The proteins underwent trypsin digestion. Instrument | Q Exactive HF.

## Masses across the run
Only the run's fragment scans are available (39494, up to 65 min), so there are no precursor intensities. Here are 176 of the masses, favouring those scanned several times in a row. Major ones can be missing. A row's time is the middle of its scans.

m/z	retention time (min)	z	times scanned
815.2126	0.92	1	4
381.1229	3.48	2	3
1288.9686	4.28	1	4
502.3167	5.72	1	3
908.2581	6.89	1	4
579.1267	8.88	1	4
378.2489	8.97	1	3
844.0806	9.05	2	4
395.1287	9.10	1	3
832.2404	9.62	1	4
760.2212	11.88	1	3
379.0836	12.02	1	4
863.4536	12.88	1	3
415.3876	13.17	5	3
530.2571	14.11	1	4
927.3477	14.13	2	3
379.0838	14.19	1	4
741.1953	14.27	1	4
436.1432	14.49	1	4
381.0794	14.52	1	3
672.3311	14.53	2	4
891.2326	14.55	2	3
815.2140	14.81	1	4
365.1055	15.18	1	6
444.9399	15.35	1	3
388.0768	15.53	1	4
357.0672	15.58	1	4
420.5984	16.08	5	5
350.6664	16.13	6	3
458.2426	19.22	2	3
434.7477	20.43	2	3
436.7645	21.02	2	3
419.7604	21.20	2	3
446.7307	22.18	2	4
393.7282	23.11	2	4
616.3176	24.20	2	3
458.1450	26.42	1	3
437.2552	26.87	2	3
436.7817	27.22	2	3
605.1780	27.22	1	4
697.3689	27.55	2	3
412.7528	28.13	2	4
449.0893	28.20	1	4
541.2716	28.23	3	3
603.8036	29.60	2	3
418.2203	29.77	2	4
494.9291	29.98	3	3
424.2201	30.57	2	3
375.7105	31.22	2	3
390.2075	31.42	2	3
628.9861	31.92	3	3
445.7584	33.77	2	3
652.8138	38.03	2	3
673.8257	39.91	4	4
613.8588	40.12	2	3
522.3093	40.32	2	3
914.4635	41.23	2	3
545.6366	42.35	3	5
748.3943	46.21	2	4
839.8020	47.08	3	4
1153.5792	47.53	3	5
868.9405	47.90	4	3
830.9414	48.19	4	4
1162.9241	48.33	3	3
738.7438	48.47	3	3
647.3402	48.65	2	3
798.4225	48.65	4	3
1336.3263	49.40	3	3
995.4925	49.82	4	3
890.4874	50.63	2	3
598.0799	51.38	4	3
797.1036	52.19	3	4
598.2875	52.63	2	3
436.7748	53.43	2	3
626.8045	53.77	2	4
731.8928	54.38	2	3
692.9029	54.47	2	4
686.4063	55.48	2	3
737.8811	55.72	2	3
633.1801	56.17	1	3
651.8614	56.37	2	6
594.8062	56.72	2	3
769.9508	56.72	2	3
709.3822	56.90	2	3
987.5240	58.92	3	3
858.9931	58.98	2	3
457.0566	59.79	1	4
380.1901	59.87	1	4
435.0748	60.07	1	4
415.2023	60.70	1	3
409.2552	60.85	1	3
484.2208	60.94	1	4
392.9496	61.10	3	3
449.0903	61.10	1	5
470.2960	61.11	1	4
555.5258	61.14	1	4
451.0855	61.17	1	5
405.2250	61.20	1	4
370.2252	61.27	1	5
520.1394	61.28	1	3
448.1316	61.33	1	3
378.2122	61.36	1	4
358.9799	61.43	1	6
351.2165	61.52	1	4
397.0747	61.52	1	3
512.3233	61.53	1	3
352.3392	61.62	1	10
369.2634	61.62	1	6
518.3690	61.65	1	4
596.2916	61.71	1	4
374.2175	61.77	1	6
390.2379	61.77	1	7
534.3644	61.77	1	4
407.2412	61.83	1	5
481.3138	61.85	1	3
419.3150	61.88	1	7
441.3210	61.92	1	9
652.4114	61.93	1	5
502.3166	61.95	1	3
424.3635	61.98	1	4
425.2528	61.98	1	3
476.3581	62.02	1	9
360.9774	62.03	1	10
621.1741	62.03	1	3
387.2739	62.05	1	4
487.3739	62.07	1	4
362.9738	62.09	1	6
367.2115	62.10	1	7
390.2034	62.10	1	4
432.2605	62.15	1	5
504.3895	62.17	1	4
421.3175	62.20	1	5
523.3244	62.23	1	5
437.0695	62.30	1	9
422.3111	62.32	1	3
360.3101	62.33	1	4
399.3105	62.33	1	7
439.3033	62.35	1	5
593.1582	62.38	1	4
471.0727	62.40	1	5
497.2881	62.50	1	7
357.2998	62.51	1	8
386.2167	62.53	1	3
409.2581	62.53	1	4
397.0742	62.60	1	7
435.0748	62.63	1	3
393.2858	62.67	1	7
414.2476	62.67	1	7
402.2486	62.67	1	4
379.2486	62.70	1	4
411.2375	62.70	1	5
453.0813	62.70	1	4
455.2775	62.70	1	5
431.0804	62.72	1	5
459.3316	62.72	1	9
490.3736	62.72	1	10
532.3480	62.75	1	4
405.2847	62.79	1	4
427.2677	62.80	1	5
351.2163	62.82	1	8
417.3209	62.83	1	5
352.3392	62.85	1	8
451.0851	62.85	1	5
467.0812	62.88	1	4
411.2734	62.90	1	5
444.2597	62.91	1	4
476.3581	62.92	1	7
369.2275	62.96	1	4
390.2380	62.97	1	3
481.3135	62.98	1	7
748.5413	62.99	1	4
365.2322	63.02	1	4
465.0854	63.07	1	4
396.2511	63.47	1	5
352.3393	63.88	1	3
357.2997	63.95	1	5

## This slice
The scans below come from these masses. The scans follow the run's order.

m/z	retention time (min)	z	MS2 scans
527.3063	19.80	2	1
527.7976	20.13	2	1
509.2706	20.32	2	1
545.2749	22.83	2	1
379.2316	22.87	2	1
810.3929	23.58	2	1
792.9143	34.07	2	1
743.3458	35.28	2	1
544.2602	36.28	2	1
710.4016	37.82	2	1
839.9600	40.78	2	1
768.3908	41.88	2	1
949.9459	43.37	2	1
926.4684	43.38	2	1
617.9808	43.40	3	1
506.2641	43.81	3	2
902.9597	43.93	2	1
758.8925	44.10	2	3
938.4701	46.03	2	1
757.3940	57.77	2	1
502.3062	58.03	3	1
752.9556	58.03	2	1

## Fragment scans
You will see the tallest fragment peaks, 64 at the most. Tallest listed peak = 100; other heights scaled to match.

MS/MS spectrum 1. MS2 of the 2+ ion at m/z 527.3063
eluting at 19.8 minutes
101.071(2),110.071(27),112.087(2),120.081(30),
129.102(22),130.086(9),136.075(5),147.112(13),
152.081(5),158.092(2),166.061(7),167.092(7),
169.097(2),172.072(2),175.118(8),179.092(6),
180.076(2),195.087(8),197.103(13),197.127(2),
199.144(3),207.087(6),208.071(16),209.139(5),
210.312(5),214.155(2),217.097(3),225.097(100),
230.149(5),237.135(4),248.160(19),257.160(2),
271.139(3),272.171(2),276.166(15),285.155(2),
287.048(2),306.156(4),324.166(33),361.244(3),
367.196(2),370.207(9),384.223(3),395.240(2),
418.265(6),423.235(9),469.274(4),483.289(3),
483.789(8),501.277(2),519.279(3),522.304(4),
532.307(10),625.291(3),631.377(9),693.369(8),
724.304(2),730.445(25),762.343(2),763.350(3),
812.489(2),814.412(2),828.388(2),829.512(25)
First choice: SHVVVNGITK [near certain, 99%]
Fragment assignments:
* 225.097 = b2
* 324.166 = b3
* 110.071 = imm H
* 829.512 = y8
* 730.445 = y7
* 129.102 = y1-H2O
* 248.160 = y2
* 197.103 = a2
* 147.112 = y1
* 532.307 = y5
* 423.235 = b4
* 631.377 = y6
* 370.207 = internal-VVNG
* 130.086 = y1-NH3
* 483.789 = y9²⁺
* 693.369 = b7
* 207.087 = b2-H2O
* 418.265 = y4
* 230.149 = y2-H2O
* 209.139 = internal-HV-CO
* 522.304 = b5
* 237.135 = internal-HV
* 306.156 = b3-H2O
* 199.144 = internal-VV
* 271.139 = internal-VNG
* 384.223 = internal-VNGI
* 361.244 = y3
* 285.155 = internal-NGI
* 172.072 = internal-NG
* 812.489 = y8-NH3
* 395.240 = a4

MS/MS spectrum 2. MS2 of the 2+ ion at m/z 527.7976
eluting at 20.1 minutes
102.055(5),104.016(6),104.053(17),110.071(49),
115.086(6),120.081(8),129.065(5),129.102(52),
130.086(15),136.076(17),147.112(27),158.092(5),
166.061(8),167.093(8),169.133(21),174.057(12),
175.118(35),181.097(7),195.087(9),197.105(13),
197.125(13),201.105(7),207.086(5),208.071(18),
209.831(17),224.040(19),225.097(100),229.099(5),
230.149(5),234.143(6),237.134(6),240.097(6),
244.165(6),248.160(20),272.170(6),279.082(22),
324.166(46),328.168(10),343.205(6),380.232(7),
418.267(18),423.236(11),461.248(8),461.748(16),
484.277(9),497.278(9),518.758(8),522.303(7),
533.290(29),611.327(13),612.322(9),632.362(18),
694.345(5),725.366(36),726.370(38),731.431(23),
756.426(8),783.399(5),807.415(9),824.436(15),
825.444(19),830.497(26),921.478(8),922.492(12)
Compared with scan 1, this peptide measures about 0.98 Da heavier. The peaks in common include that scan's b2, b3, b4, b5, y1, y2 and y4. Moved by the same mass: that scan's b7 to 694.345, y5 to 533.290, y6 to 632.362, y7 to 731.431, y8 to 830.497.
First choice: SHVVVN(+0.98)GITK [near certain, 99%]
Fragment assignments:
* 225.097 = b2
* 129.102 = y1-H2O
* 110.071 = imm H
* 324.166 = b3
* 533.290 = y5
* 147.112 = y1
* 830.497 = y8
* 731.431 = y7
* 248.160 = y2
* 632.362 = y6
* 418.267 = y4
* 130.086 = y1-NH3
* 197.105 = a2
* 423.236 = b4
* 484.277 = y9²⁺
* 522.303 = b5
* 237.134 = internal-HV
* 207.086 = b2-H2O
* 230.149 = y2-H2O
* 694.345 = b7

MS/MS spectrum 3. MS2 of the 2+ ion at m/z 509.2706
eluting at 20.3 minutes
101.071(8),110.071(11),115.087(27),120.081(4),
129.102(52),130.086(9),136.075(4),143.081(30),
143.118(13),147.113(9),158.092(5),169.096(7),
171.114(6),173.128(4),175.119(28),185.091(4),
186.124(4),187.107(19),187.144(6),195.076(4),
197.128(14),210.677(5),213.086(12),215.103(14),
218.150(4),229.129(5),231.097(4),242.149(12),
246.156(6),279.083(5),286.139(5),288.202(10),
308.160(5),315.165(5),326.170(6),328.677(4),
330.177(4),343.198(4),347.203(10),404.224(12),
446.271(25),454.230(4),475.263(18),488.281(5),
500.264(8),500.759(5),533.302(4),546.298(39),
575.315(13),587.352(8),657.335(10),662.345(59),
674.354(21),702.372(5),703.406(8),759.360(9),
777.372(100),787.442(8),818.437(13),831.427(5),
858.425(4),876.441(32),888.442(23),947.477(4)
First choice: ETLQAASAAR [near certain, 99%]
Fragment assignments:
* 546.298 = y6
* 175.119 = y1
* 674.354 = y7
* 475.263 = y5
* 213.086 = b2-H2O
* 404.224 = y4
* 657.335 = y7-NH3
* 500.264 = p-H2O²⁺
* 787.442 = y8
* 101.071 = imm Q
* 326.170 = b3-H2O
* 246.156 = y2
* 158.092 = y1-NH3
* 500.759 = p-NH3²⁺
* 229.129 = y2-NH3
* 231.097 = b2
* 328.677 = y7-H2O²⁺
* 454.230 = b4-H2O
* 343.198 = internal-TLQ

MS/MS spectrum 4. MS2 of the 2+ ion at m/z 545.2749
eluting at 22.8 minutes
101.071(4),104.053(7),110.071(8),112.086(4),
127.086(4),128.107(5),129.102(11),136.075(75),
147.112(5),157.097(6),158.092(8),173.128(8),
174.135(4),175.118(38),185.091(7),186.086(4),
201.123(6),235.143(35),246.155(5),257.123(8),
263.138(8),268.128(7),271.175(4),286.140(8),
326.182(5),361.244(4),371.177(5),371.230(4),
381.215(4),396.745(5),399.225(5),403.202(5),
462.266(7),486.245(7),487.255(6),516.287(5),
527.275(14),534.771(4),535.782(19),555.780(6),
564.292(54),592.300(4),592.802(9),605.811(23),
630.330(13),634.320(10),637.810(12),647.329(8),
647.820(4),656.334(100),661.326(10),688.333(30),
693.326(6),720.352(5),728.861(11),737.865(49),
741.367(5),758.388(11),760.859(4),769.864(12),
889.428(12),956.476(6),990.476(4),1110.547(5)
First choice: VTMQNLNNR [near certain, 99%]
Fragment assignments:
* 175.118 = y1
* 630.330 = y5
* 889.428 = y7
* 758.388 = y6
* 158.092 = y1-NH3
* 173.128 = a2
* 104.053 = imm M
* 201.123 = b2
* 741.367 = y6-NH3
* 516.287 = y4
* 403.202 = y3
* 112.086 = imm R-NH3
* 101.071 = imm Q
* 990.476 = y8

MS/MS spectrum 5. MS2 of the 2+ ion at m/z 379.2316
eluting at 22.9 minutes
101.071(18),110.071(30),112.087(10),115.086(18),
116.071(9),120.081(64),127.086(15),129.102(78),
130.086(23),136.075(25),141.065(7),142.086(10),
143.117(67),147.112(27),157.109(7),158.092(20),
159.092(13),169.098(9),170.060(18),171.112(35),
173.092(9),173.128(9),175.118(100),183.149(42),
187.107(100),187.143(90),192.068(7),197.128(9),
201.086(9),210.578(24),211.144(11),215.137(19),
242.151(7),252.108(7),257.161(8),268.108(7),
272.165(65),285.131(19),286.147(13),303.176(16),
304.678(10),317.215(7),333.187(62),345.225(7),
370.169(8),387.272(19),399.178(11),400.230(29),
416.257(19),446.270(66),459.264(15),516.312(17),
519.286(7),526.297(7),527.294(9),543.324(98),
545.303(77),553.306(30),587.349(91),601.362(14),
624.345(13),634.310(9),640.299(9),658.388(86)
First choice: VAAELVR [very likely, 95%]
Fragment assignments:
* 175.118 = y1
* 587.349 = y5
* 658.388 = y6
* 143.117 = a2
* 171.112 = b2
* 158.092 = y1-NH3
* 387.272 = y3
* 516.312 = y4
* 112.087 = imm R-NH3
* 257.161 = y2-NH3
* 242.151 = b3
* 157.109 = y1-H2O

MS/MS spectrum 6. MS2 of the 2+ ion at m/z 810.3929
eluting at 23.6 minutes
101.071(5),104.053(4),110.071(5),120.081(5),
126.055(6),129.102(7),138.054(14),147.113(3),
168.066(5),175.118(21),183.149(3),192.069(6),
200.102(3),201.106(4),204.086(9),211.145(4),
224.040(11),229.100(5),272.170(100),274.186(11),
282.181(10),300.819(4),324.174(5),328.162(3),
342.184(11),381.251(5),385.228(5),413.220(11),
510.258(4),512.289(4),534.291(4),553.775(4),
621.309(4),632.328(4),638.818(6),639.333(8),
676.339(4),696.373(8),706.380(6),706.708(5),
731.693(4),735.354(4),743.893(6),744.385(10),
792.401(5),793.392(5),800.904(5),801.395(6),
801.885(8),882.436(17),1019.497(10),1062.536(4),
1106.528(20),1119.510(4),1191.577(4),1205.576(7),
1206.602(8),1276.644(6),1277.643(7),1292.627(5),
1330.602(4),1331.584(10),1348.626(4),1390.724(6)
First choice: QAQTEDVLNHPDPR [very likely, 95%]
Fragment assignments:
* 272.170 = y2
* 175.118 = y1
* 1331.584 = b12-NH3
* 801.885 = p-NH3²⁺
* 801.395 = p-H2O²⁺
* 101.071 = a1
* 110.071 = imm H
* 1292.627 = y11
* 621.309 = y5
* 1062.536 = y9
* 1348.626 = b12
* 735.354 = y6
* 1330.602 = b12-H2O
* 1191.577 = y10
* 1119.510 = b10-NH3
* 200.102 = b2
* 328.162 = b3
Probable co-eluting peptide: MPIAVSHGEGHVEVR (2+, m/z 809.41): b2 229.100, y2 274.186, b3 342.184, b4 413.220, b5 512.289, y9 1019.497, y10 1106.528, y12 1276.644

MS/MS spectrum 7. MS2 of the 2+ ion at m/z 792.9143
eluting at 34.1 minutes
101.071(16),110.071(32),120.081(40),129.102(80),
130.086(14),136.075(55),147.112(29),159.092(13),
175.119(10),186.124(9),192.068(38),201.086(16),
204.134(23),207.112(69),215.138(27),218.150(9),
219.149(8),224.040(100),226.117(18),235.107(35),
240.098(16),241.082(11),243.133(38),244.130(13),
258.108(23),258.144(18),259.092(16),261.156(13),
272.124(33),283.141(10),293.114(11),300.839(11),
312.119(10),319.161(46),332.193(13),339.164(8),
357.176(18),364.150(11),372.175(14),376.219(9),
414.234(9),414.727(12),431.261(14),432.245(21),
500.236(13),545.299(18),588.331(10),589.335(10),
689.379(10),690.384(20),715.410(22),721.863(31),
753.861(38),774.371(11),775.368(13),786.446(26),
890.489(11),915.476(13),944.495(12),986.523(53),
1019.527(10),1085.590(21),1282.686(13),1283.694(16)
First choice: LEEQVAEAGINGLNK [near certain, 99%]
Fragment assignments:
* 129.102 = y1-H2O
* 986.523 = y10
* 243.133 = b2
* 272.124 = internal-AEA
* 147.112 = y1
* 215.138 = a2
* 786.446 = y8
* 258.108 = internal-EAG
* 715.410 = y7
* 1085.590 = y11
* 357.176 = internal-EQV
* 545.299 = y5
* 240.098 = internal-EAG-H2O
* 101.071 = imm Q
* 431.261 = y4
* 130.086 = y1-NH3
* 372.175 = b3
* 261.156 = y2
* 500.236 = b4
* 915.476 = y9
* 244.130 = y2-NH3
* 414.234 = y4-NH3
* 339.164 = internal-EQV-H2O

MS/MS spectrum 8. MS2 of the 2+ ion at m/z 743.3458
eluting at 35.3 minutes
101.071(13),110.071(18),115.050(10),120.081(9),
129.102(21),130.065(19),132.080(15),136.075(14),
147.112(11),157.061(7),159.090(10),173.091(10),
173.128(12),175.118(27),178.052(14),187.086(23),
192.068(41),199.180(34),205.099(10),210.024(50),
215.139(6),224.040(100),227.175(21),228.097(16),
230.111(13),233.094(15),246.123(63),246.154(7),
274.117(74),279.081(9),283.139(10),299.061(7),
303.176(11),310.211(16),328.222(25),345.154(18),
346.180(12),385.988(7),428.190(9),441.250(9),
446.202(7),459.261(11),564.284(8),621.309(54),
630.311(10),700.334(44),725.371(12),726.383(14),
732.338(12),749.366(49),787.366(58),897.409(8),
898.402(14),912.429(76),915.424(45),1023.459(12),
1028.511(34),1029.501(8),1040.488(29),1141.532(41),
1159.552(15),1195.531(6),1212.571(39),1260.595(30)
First choice: SWATQYQGGNFAR [near certain, 99%]
Fragment assignments:
* 912.429 = y8
* 274.117 = b2
* 246.123 = a2
* 621.309 = y6
* 749.366 = y7
* 1141.532 = y10
* 1212.571 = y11
* 1040.488 = y9
* 175.118 = y1
* 345.154 = b3
* 136.075 = imm Y
* 101.071 = imm Q
* 1023.459 = y9-NH3
* 732.338 = y7-NH3
* 159.090 = imm W
* 120.081 = imm F
* 428.190 = b4-H2O
* 564.284 = y5
* 446.202 = b4
* 246.154 = y2

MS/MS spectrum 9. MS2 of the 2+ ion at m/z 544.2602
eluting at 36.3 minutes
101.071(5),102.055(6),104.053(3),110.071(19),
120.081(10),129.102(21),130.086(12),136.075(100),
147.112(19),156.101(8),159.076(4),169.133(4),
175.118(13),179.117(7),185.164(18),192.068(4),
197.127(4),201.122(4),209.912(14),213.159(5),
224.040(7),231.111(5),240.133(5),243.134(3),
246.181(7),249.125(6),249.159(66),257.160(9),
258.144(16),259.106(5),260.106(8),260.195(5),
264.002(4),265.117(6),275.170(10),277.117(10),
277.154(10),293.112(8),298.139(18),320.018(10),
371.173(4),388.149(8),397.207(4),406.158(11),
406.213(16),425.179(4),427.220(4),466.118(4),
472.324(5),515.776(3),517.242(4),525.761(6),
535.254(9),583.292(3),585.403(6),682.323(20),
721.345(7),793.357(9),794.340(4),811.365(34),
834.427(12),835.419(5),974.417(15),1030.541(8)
First choice: LYEFEMQK [near certain, 99%]
Fragment assignments:
* 136.075 = imm Y
* 249.159 = a2
* 811.365 = y6
* 129.102 = y1-H2O
* 682.323 = y5
* 147.112 = y1
* 258.144 = y2-NH3
* 406.213 = y3
* 130.086 = y1-NH3
* 406.158 = internal-EFE
* 277.117 = internal-EF
* 275.170 = y2
* 120.081 = imm F
* 277.154 = b2
* 793.357 = y6-H2O
* 535.254 = y4
* 257.160 = y2-H2O
* 388.149 = internal-EFE-H2O
* 293.112 = internal-YE
* 260.106 = internal-MQ
* 102.055 = imm E
* 249.125 = internal-EF-CO
* 265.117 = internal-YE-CO
* 259.106 = internal-EF-H2O
* 101.071 = imm Q
* 794.340 = y6-NH3
* 517.242 = y4-H2O
* 104.053 = imm M

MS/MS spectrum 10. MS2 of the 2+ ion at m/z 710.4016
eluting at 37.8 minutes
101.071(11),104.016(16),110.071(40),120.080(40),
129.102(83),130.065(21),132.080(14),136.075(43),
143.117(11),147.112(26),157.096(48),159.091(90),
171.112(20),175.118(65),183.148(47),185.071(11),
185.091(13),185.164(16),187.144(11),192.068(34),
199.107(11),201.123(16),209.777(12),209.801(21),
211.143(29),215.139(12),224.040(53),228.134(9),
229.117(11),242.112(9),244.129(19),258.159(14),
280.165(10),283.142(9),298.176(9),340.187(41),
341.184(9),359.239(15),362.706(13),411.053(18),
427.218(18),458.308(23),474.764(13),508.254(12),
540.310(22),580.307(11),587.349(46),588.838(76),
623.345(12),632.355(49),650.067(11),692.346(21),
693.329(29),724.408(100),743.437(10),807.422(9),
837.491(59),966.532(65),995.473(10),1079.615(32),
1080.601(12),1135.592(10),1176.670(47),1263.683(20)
First choice: GVSPIEIHEVLAR [near certain, 99%]
Fragment assignments:
* 724.408 = y6
* 129.102 = a2
* 588.838 = y10²⁺
* 175.118 = y1
* 966.532 = y8
* 837.491 = y7
* 632.355 = y11²⁺
* 157.096 = b2
* 1176.670 = y10
* 183.148 = internal-PI-CO
* 587.349 = y5
* 340.187 = internal-PIE
* 110.071 = imm H
* 1079.615 = y9
* 211.143 = internal-PI
* 458.308 = y4
* 540.310 = y9²⁺
* 244.129 = b3
* 427.218 = internal-SPIE
* 201.123 = internal-EV-CO
* 359.239 = y3
* 474.764 = y8-H2O²⁺
* 185.091 = internal-SP
* 362.706 = y6²⁺
* 623.345 = b12²⁺
* 229.117 = internal-EV
* 280.165 = internal-SPI-H2O
* 298.176 = internal-SPI
* 341.184 = b4

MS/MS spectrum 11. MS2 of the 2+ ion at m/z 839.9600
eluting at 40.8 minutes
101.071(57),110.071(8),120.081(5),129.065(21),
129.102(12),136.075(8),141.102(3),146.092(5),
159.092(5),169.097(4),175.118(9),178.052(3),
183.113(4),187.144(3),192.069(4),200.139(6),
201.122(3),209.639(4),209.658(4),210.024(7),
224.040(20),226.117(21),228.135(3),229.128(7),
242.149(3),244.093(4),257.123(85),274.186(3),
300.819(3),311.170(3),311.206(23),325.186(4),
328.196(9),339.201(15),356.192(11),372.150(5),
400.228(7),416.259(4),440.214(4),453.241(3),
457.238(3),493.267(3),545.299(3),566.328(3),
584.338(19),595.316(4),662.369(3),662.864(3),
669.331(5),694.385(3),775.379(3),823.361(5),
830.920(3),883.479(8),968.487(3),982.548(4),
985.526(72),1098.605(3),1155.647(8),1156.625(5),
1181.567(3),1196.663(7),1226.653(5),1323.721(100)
First choice: GAQVPAGIPLTEEQLR [near certain, 99%]
Fragment assignments:
* 1323.721 = y12
* 257.123 = b3
* 985.526 = y8
* 101.071 = a2
* 129.065 = b2
* 226.117 = internal-PAG
* 339.201 = internal-PAGI
* 356.192 = b4
* 175.118 = y1
* 328.196 = a4
* 1155.647 = y10
* 229.128 = a3
* 200.139 = internal-QV-CO
* 1226.653 = y11
* 169.097 = internal-PA
* 325.186 = internal-QVP
* 416.259 = y3
* 775.379 = y6
* 694.385 = b8
* 1098.605 = y9
* 545.299 = y4
* 141.102 = internal-PA-CO
* 453.241 = b5
* 228.135 = internal-QV
* 493.267 = y8²⁺
* 242.149 = internal-QL
* 968.487 = y8-NH3
* 662.369 = y12²⁺

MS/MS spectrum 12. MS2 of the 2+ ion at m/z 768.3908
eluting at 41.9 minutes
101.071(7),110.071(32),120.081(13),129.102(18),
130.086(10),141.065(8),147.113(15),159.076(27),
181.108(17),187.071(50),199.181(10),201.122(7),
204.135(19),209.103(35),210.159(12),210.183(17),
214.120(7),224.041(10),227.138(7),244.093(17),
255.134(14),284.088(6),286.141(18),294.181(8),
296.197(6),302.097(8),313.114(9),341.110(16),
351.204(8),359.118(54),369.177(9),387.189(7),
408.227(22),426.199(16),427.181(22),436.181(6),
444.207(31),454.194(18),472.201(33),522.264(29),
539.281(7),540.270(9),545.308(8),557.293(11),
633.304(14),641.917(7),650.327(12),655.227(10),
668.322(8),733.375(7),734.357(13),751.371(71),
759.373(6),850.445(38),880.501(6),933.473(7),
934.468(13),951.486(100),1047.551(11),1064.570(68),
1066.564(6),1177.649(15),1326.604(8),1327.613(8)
First choice: GEGDILTVTQNGFGK [near certain, 99%]
Fragment assignments:
* 951.486 = y9
* 751.371 = y7
* 1064.570 = y10
* 359.118 = b4
* 187.071 = b2
* 850.445 = y8
* 472.201 = b5
* 444.207 = a5
* 522.264 = y5
* 159.076 = a2
* 408.227 = y4
* 204.135 = y2
* 286.141 = internal-GDI
* 129.102 = y1-H2O
* 454.194 = b5-H2O
* 244.093 = b3
* 341.110 = b4-H2O
* 147.113 = y1
* 1177.649 = y11
* 633.304 = y6-NH3
* 120.081 = imm F
* 934.468 = y9-NH3
* 734.357 = y7-NH3
* 650.327 = y6
* 1047.551 = y10-NH3
* 130.086 = y1-NH3
* 668.322 = b7-H2O
* 302.097 = internal-EGD
* 351.204 = y3
* 733.375 = y7-H2O
* 201.122 = internal-TV
* 933.473 = y9-H2O
* 101.071 = imm Q
* 759.373 = p-H2O²⁺
* 284.088 = internal-EGD-H2O

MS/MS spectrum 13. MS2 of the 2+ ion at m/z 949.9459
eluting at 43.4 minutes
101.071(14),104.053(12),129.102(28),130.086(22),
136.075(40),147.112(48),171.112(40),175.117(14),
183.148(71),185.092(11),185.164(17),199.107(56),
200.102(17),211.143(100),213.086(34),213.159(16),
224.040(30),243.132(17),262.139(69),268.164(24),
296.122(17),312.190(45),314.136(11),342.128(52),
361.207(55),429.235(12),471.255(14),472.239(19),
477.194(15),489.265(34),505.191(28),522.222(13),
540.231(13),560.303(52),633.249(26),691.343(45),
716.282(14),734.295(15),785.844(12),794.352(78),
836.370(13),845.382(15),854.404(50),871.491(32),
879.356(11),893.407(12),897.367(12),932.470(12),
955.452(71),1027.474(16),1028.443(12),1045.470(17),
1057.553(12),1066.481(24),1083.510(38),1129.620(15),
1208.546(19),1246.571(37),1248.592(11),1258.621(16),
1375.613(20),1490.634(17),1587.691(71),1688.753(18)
First choice: LPTPDEYQTYMAQVDK [near certain, 99%]
Fragment assignments:
* 211.143 = b2
* 794.352 = y13²⁺
* 955.452 = y8
* 183.148 = a2
* 1587.691 = y13
* 262.139 = y2
* 199.107 = internal-PT
* 361.207 = y3
* 560.303 = y5
* 342.128 = internal-PDE
* 854.404 = y7
* 147.112 = y1
* 312.190 = b3
* 691.343 = y6
* 136.075 = imm Y
* 171.112 = internal-PT-CO
* 1083.510 = y9
* 1246.571 = y10
* 489.265 = y4
* 213.086 = internal-PD
* 505.191 = internal-PDEY
* 129.102 = y1-H2O
* 633.249 = internal-PDEYQ
* 1066.481 = y9-NH3
* 130.086 = y1-NH3
* 1375.613 = y11
* 472.239 = y4-NH3
* 1208.546 = b10
* 1688.753 = y14
* 1045.470 = b9
* 200.102 = internal-AQ
* 296.122 = internal-TPD-H2O
* 1490.634 = y12
* 1027.474 = b9-H2O
* 734.295 = internal-PDEYQT
* 471.255 = y4-H2O
* 101.071 = imm Q
* 540.231 = internal-PTPDE
* 893.407 = y15²⁺
* 1028.443 = b9-NH3
* 104.053 = imm M
* 785.844 = y13-NH3²⁺
* 185.092 = internal-PD-CO
* 314.136 = internal-TPD
Probable co-eluting peptide: VIESLVNSGEPLGLEAGSK (2+, m/z 950.01): b2 213.159, b4 429.235, y9 871.491, y11 1057.553, y13 1258.621

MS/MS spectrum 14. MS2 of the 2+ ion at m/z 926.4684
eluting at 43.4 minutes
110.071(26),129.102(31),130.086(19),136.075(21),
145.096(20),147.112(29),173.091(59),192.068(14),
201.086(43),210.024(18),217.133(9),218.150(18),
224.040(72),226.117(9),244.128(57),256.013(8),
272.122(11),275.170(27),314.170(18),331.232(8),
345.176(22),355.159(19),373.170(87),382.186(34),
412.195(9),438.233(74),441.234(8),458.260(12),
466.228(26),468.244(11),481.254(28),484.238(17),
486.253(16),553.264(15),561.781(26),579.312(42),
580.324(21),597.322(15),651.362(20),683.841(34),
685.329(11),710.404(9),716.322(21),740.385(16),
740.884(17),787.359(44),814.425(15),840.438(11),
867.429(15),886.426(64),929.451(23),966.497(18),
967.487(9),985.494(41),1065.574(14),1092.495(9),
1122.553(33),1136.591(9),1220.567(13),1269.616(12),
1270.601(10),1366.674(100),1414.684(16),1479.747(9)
First choice: TAAELPFHVVAYDYGAK [near certain, 99%]
Fragment assignments:
* 1366.674 = y12
* 373.170 = b4
* 438.233 = y4
* 886.426 = y8
* 173.091 = b2
* 244.128 = b3
* 787.359 = y7
* 201.086 = internal-AE
* 985.494 = y9
* 382.186 = internal-PFH
* 683.841 = y12²⁺
* 1122.553 = y10
* 129.102 = y1-H2O
* 147.112 = y1
* 481.254 = internal-PFHV
* 275.170 = y3
* 561.781 = y10²⁺
* 110.071 = imm H
* 345.176 = a4
* 716.322 = y6
* 580.324 = internal-PFHVV
* 136.075 = imm Y
* 145.096 = a2
* 651.362 = internal-PFHVVA
* 130.086 = y1-NH3
* 355.159 = b4-H2O
* 218.150 = y2
* 966.497 = b9
* 314.170 = internal-AEL
* 740.884 = y13²⁺ isotope
* 740.385 = y13²⁺
* 1414.684 = b13
* 486.253 = b5
* 867.429 = b8
* 553.264 = y5
* 1065.574 = b10
* 458.260 = a5
* 1269.616 = y11
* 272.122 = internal-AAE
* 468.244 = b5-H2O
* 967.487 = y9-H2O
* 1479.747 = y13
* 226.117 = b3-H2O
* 1136.591 = b11

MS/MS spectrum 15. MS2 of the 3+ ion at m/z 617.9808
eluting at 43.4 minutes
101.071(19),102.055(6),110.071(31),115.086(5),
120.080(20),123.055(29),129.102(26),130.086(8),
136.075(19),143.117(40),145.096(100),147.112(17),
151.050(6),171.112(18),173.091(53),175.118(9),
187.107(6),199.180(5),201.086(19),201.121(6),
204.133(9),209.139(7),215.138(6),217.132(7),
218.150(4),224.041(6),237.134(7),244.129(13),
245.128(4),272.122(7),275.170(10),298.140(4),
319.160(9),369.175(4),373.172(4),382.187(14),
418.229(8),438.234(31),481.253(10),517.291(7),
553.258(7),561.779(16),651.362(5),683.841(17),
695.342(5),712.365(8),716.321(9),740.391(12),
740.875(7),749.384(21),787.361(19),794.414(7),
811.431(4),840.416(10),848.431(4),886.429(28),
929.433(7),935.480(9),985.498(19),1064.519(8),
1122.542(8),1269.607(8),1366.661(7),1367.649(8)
Same neutral mass as scan 14, in a different charge state and at about the same time. The peaks in common include that scan's y8, y9, y10, y10²⁺, y11, y12, y12²⁺ and y13²⁺.
First choice: TAAELPFHVVAYDYGAK [near certain, 99%]
Fragment assignments:
* 145.096 = a2
* 173.091 = b2
* 110.071 = imm H
* 438.234 = y4
* 886.429 = y8
* 129.102 = y1-H2O
* 120.080 = imm F
* 201.086 = internal-AE
* 787.361 = y7
* 985.498 = y9
* 136.075 = imm Y
* 147.112 = y1
* 683.841 = y12²⁺
* 561.779 = y10²⁺
* 382.187 = internal-PFH
* 244.129 = b3
* 740.391 = y13²⁺
* 481.253 = internal-PFHV
* 840.416 = y15²⁺
* 275.170 = y3
* 716.321 = y6
* 130.086 = y1-NH3
* 1122.542 = y10
* 1269.607 = y11
* 712.365 = b7-H2O
* 1366.661 = y12
* 217.132 = internal-PF-CO
* 553.258 = y5
* 272.122 = internal-AAE
* 209.139 = internal-HV-CO
* 237.134 = internal-HV
* 102.055 = imm E
* 201.121 = y2-NH3
* 651.362 = internal-PFHVVA
* 245.128 = internal-PF
* 373.172 = b4
* 218.150 = y2
Probable co-eluting peptide: GIESVMTVVDGK (2+, m/z 617.82): b2 171.112, y2 204.133, y3 319.160, y4 418.229, y7 749.384, y9 935.480, y10 1064.519

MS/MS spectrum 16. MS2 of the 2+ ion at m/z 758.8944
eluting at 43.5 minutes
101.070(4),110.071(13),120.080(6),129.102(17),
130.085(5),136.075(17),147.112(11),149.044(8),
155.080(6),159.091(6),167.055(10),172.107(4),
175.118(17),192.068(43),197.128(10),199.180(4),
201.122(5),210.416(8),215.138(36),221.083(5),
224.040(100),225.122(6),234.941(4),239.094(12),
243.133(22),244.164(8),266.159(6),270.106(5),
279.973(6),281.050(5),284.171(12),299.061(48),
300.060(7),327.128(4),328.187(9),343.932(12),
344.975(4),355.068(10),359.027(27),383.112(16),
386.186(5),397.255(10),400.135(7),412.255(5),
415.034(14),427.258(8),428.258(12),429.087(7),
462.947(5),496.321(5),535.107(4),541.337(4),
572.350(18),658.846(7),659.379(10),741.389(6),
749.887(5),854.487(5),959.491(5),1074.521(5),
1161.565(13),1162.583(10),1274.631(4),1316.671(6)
First choice: ELLSDNWYVLHK [near certain, 99%]
Fragment assignments:
* 215.138 = a2
* 243.133 = b2
* 136.075 = imm Y
* 129.102 = y1-H2O
* 110.071 = imm H
* 1161.565 = y9
* 284.171 = y2
* 147.112 = y1
* 397.255 = y3
* 659.379 = y5
* 266.159 = y2-H2O
* 225.122 = b2-H2O
* 159.091 = imm W
* 1074.521 = y8
* 496.321 = y4
* 130.085 = y1-NH3
* 959.491 = y7
* 749.887 = p-H2O²⁺
* 1274.631 = y10

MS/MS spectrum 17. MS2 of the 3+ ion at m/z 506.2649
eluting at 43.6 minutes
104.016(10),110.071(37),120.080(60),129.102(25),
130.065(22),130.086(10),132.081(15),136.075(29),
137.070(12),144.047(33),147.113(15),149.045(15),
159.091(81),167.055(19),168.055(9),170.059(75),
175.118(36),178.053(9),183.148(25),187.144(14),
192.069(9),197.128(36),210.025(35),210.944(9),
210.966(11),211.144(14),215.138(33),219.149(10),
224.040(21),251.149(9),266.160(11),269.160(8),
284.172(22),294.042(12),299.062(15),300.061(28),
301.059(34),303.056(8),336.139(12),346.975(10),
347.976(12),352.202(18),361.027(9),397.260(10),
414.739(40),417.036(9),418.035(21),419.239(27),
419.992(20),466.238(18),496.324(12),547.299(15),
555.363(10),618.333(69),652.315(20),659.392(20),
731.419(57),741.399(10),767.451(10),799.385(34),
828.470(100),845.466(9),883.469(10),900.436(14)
The same neutral mass as scan 16, at another charge and at about the same time. Shared peaks include scan 16's y1, y2, y3, y4 and y5.
First choice: ELLSDNWYVLHK [near certain, 99%]
Fragment assignments:
* 159.091 = imm W
* 110.071 = imm H
* 215.138 = a2
* 136.075 = imm Y
* 129.102 = y1-H2O
* 284.172 = y2
* 659.392 = y5
* 147.113 = y1
* 496.324 = y4
* 266.160 = y2-H2O
* 130.086 = y1-NH3
* 397.260 = y3
* 845.466 = y6

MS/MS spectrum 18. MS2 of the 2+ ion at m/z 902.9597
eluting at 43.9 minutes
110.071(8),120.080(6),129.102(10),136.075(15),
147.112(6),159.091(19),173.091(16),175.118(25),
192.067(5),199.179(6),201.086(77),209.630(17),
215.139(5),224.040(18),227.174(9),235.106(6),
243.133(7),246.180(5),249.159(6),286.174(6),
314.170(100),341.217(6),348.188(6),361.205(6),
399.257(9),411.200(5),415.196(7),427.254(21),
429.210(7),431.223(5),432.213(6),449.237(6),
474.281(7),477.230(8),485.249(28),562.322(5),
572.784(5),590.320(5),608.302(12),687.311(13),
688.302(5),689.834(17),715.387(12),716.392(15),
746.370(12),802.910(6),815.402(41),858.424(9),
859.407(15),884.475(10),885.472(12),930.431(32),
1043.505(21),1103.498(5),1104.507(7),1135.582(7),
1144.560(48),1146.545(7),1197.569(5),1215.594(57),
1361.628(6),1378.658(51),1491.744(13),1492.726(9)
First choice: AELLYATIDKSDFYR [near certain, 99%]
Fragment assignments:
* 314.170 = b3
* 201.086 = b2
* 1215.594 = y10
* 1378.658 = y11
* 1144.560 = y9
* 815.402 = y6
* 930.431 = y7
* 485.249 = y3
* 175.118 = y1
* 1043.505 = y8
* 427.254 = b4
* 689.834 = y11²⁺
* 173.091 = a2
* 136.075 = imm Y
* 1491.744 = y12
* 687.311 = y5
* 746.370 = y12²⁺
* 608.302 = y10²⁺
* 399.257 = a4
* 227.174 = internal-LL
* 243.133 = internal-EL
* 286.174 = a3
* 199.179 = internal-LL-CO
* 348.188 = internal-LYA
* 802.910 = y13²⁺
* 449.237 = internal-LYAT
* 120.080 = imm F
* 1361.628 = y11-NH3
* 235.106 = internal-YA
* 572.784 = y9²⁺
* 590.320 = b5
* 562.322 = a5
* 215.139 = internal-TI

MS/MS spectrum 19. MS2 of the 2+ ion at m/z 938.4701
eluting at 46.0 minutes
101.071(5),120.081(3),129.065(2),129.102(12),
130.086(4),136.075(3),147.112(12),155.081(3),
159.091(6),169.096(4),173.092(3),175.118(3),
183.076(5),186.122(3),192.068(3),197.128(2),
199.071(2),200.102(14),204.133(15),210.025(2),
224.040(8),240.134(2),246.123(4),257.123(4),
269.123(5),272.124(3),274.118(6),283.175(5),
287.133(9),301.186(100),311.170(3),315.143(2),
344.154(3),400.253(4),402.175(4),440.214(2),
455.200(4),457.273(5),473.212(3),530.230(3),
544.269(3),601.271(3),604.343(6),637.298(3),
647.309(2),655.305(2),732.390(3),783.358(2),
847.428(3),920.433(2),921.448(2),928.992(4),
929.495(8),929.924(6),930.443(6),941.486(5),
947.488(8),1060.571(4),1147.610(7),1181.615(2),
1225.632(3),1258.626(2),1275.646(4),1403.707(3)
First choice: AQSWQQSLSQQFGVPGK [near certain, 99%]
Fragment assignments:
* 301.186 = y3
* 204.133 = y2
* 200.102 = b2
* 129.102 = y1-H2O
* 147.112 = y1
* 287.133 = b3
* 947.488 = y9
* 1147.610 = y11
* 604.343 = y6
* 159.091 = imm W
* 274.118 = internal-SW
* 183.076 = b2-NH3
* 283.175 = y3-H2O
* 269.123 = b3-H2O
* 101.071 = imm Q
* 457.273 = y5
* 402.175 = internal-QSW
* 130.086 = y1-NH3
* 1060.571 = y10
* 400.253 = y4
* 246.123 = internal-SW-CO
* 257.123 = internal-QQ
* 455.200 = b4-H2O
* 186.122 = y2-H2O
* 344.154 = internal-QQS
* 601.271 = b5
* 311.170 = internal-GVPG
* 1403.707 = y13
* 473.212 = b4
* 155.081 = internal-PG
* 530.230 = internal-QSWQ
* 120.081 = imm F
* 197.128 = internal-VP
* 1258.626 = y12-NH3
* 315.143 = internal-WQ

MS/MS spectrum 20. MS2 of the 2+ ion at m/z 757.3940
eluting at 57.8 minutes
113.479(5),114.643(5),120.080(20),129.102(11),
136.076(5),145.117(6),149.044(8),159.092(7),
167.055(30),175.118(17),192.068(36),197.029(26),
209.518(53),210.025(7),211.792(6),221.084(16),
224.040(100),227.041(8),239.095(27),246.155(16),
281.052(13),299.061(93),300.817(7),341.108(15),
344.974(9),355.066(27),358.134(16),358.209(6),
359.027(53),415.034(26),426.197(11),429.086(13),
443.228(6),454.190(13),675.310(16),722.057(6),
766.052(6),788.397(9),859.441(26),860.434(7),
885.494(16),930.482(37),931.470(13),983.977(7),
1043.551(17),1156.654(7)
First choice: QDNLLAAIWQDAR [near certain, 99%]
Fragment assignments:
* 930.482 = y8
* 859.441 = y7
* 175.118 = y1
* 1043.551 = y9
* 358.134 = b3
* 246.155 = y2
* 675.310 = y5
* 341.108 = b3-NH3
* 454.190 = b4-NH3
* 788.397 = y6
* 159.092 = imm W
* 1156.654 = y10

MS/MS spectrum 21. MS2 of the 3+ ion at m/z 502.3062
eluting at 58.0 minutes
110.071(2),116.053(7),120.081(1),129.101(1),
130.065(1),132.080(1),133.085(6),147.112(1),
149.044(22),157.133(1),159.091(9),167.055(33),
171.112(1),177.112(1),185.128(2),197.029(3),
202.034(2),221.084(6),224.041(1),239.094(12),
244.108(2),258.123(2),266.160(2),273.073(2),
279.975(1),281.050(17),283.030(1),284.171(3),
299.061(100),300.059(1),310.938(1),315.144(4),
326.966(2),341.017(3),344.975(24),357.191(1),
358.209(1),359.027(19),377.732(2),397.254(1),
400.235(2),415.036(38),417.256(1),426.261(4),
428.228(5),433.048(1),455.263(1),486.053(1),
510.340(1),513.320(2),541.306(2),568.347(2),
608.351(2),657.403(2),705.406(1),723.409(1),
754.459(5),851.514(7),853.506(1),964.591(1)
First choice: LGWAILPPFLLHK [very likely, 90%]
Fragment assignments:
* 159.091 = imm W
* 851.514 = y7
* 754.459 = y6
* 428.228 = b4
* 426.261 = y7²⁺
* 284.171 = y2
* 377.732 = y6²⁺
* 266.160 = y2-H2O
* 513.320 = a5
* 541.306 = b5
* 657.403 = y5
* 110.071 = imm H
* 400.235 = a4
* 397.254 = y3
* 357.191 = b3
* 171.112 = b2
* 147.112 = y1
* 129.101 = y1-H2O
* 120.081 = imm F
* 510.340 = y4
* 964.591 = y8

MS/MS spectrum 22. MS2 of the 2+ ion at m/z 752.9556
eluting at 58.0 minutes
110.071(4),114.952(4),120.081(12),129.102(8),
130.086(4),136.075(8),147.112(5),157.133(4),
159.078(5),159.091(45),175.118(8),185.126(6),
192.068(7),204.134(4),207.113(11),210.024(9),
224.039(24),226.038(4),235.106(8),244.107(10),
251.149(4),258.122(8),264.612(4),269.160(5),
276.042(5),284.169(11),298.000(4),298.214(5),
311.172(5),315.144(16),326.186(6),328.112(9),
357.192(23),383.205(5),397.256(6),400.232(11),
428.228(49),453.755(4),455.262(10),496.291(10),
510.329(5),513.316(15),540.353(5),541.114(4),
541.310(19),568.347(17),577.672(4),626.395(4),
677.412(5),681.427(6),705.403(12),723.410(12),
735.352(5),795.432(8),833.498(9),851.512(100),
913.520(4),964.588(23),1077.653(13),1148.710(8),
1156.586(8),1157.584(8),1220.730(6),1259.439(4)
Same neutral mass as scan 21, at another charge and at about the same time. Recurring here: scan 21's b3, b4, b5, y1, y2, y3, y7 and y8.
First choice: LGWAILPPFLLHK [near certain, 99%]
Fragment assignments:
* 851.512 = y7
* 428.228 = b4
* 159.091 = imm W
* 964.588 = y8
* 357.192 = b3
* 541.310 = b5
* 568.347 = internal-PPFLL
* 315.144 = internal-GWA
* 513.316 = a5
* 705.403 = internal-PPFLLH
* 120.081 = imm F
* 400.232 = a4
* 284.169 = y2
* 455.262 = internal-LPPF
* 244.107 = internal-GW
* 1148.710 = y10
* 258.122 = internal-WA
* 129.102 = y1-H2O
* 185.126 = internal-AI
* 397.256 = y3
* 147.112 = y1
* 298.214 = internal-AIL
* 110.071 = imm H
* 157.133 = internal-AI-CO
* 251.149 = internal-LH
* 130.086 = y1-NH3

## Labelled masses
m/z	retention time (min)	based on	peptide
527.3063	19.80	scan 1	SHVVVNGITK
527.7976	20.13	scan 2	SHVVVN(+0.98)GITK
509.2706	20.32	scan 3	ETLQAASAAR
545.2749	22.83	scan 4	VTMQNLNNR
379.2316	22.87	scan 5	VAAELVR
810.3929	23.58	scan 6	QAQTEDVLNHPDPR
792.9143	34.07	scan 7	LEEQVAEAGINGLNK
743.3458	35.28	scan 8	SWATQYQGGNFAR
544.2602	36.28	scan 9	LYEFEMQK
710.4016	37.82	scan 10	GVSPIEIHEVLAR
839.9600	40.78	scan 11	GAQVPAGIPLTEEQLR
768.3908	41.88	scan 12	GEGDILTVTQNGFGK
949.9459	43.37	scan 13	LPTPDEYQTYMAQVDK
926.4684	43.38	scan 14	TAAELPFHVVAYDYGAK
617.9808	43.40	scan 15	TAAELPFHVVAYDYGAK
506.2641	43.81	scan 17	ELLSDNWYVLHK
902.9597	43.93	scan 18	AELLYATIDKSDFYR
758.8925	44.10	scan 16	ELLSDNWYVLHK
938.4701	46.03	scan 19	AQSWQQSLSQQFGVPGK
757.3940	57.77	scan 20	QDNLLAAIWQDAR
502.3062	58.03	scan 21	LGWAILPPFLLHK
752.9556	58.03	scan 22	LGWAILPPFLLHK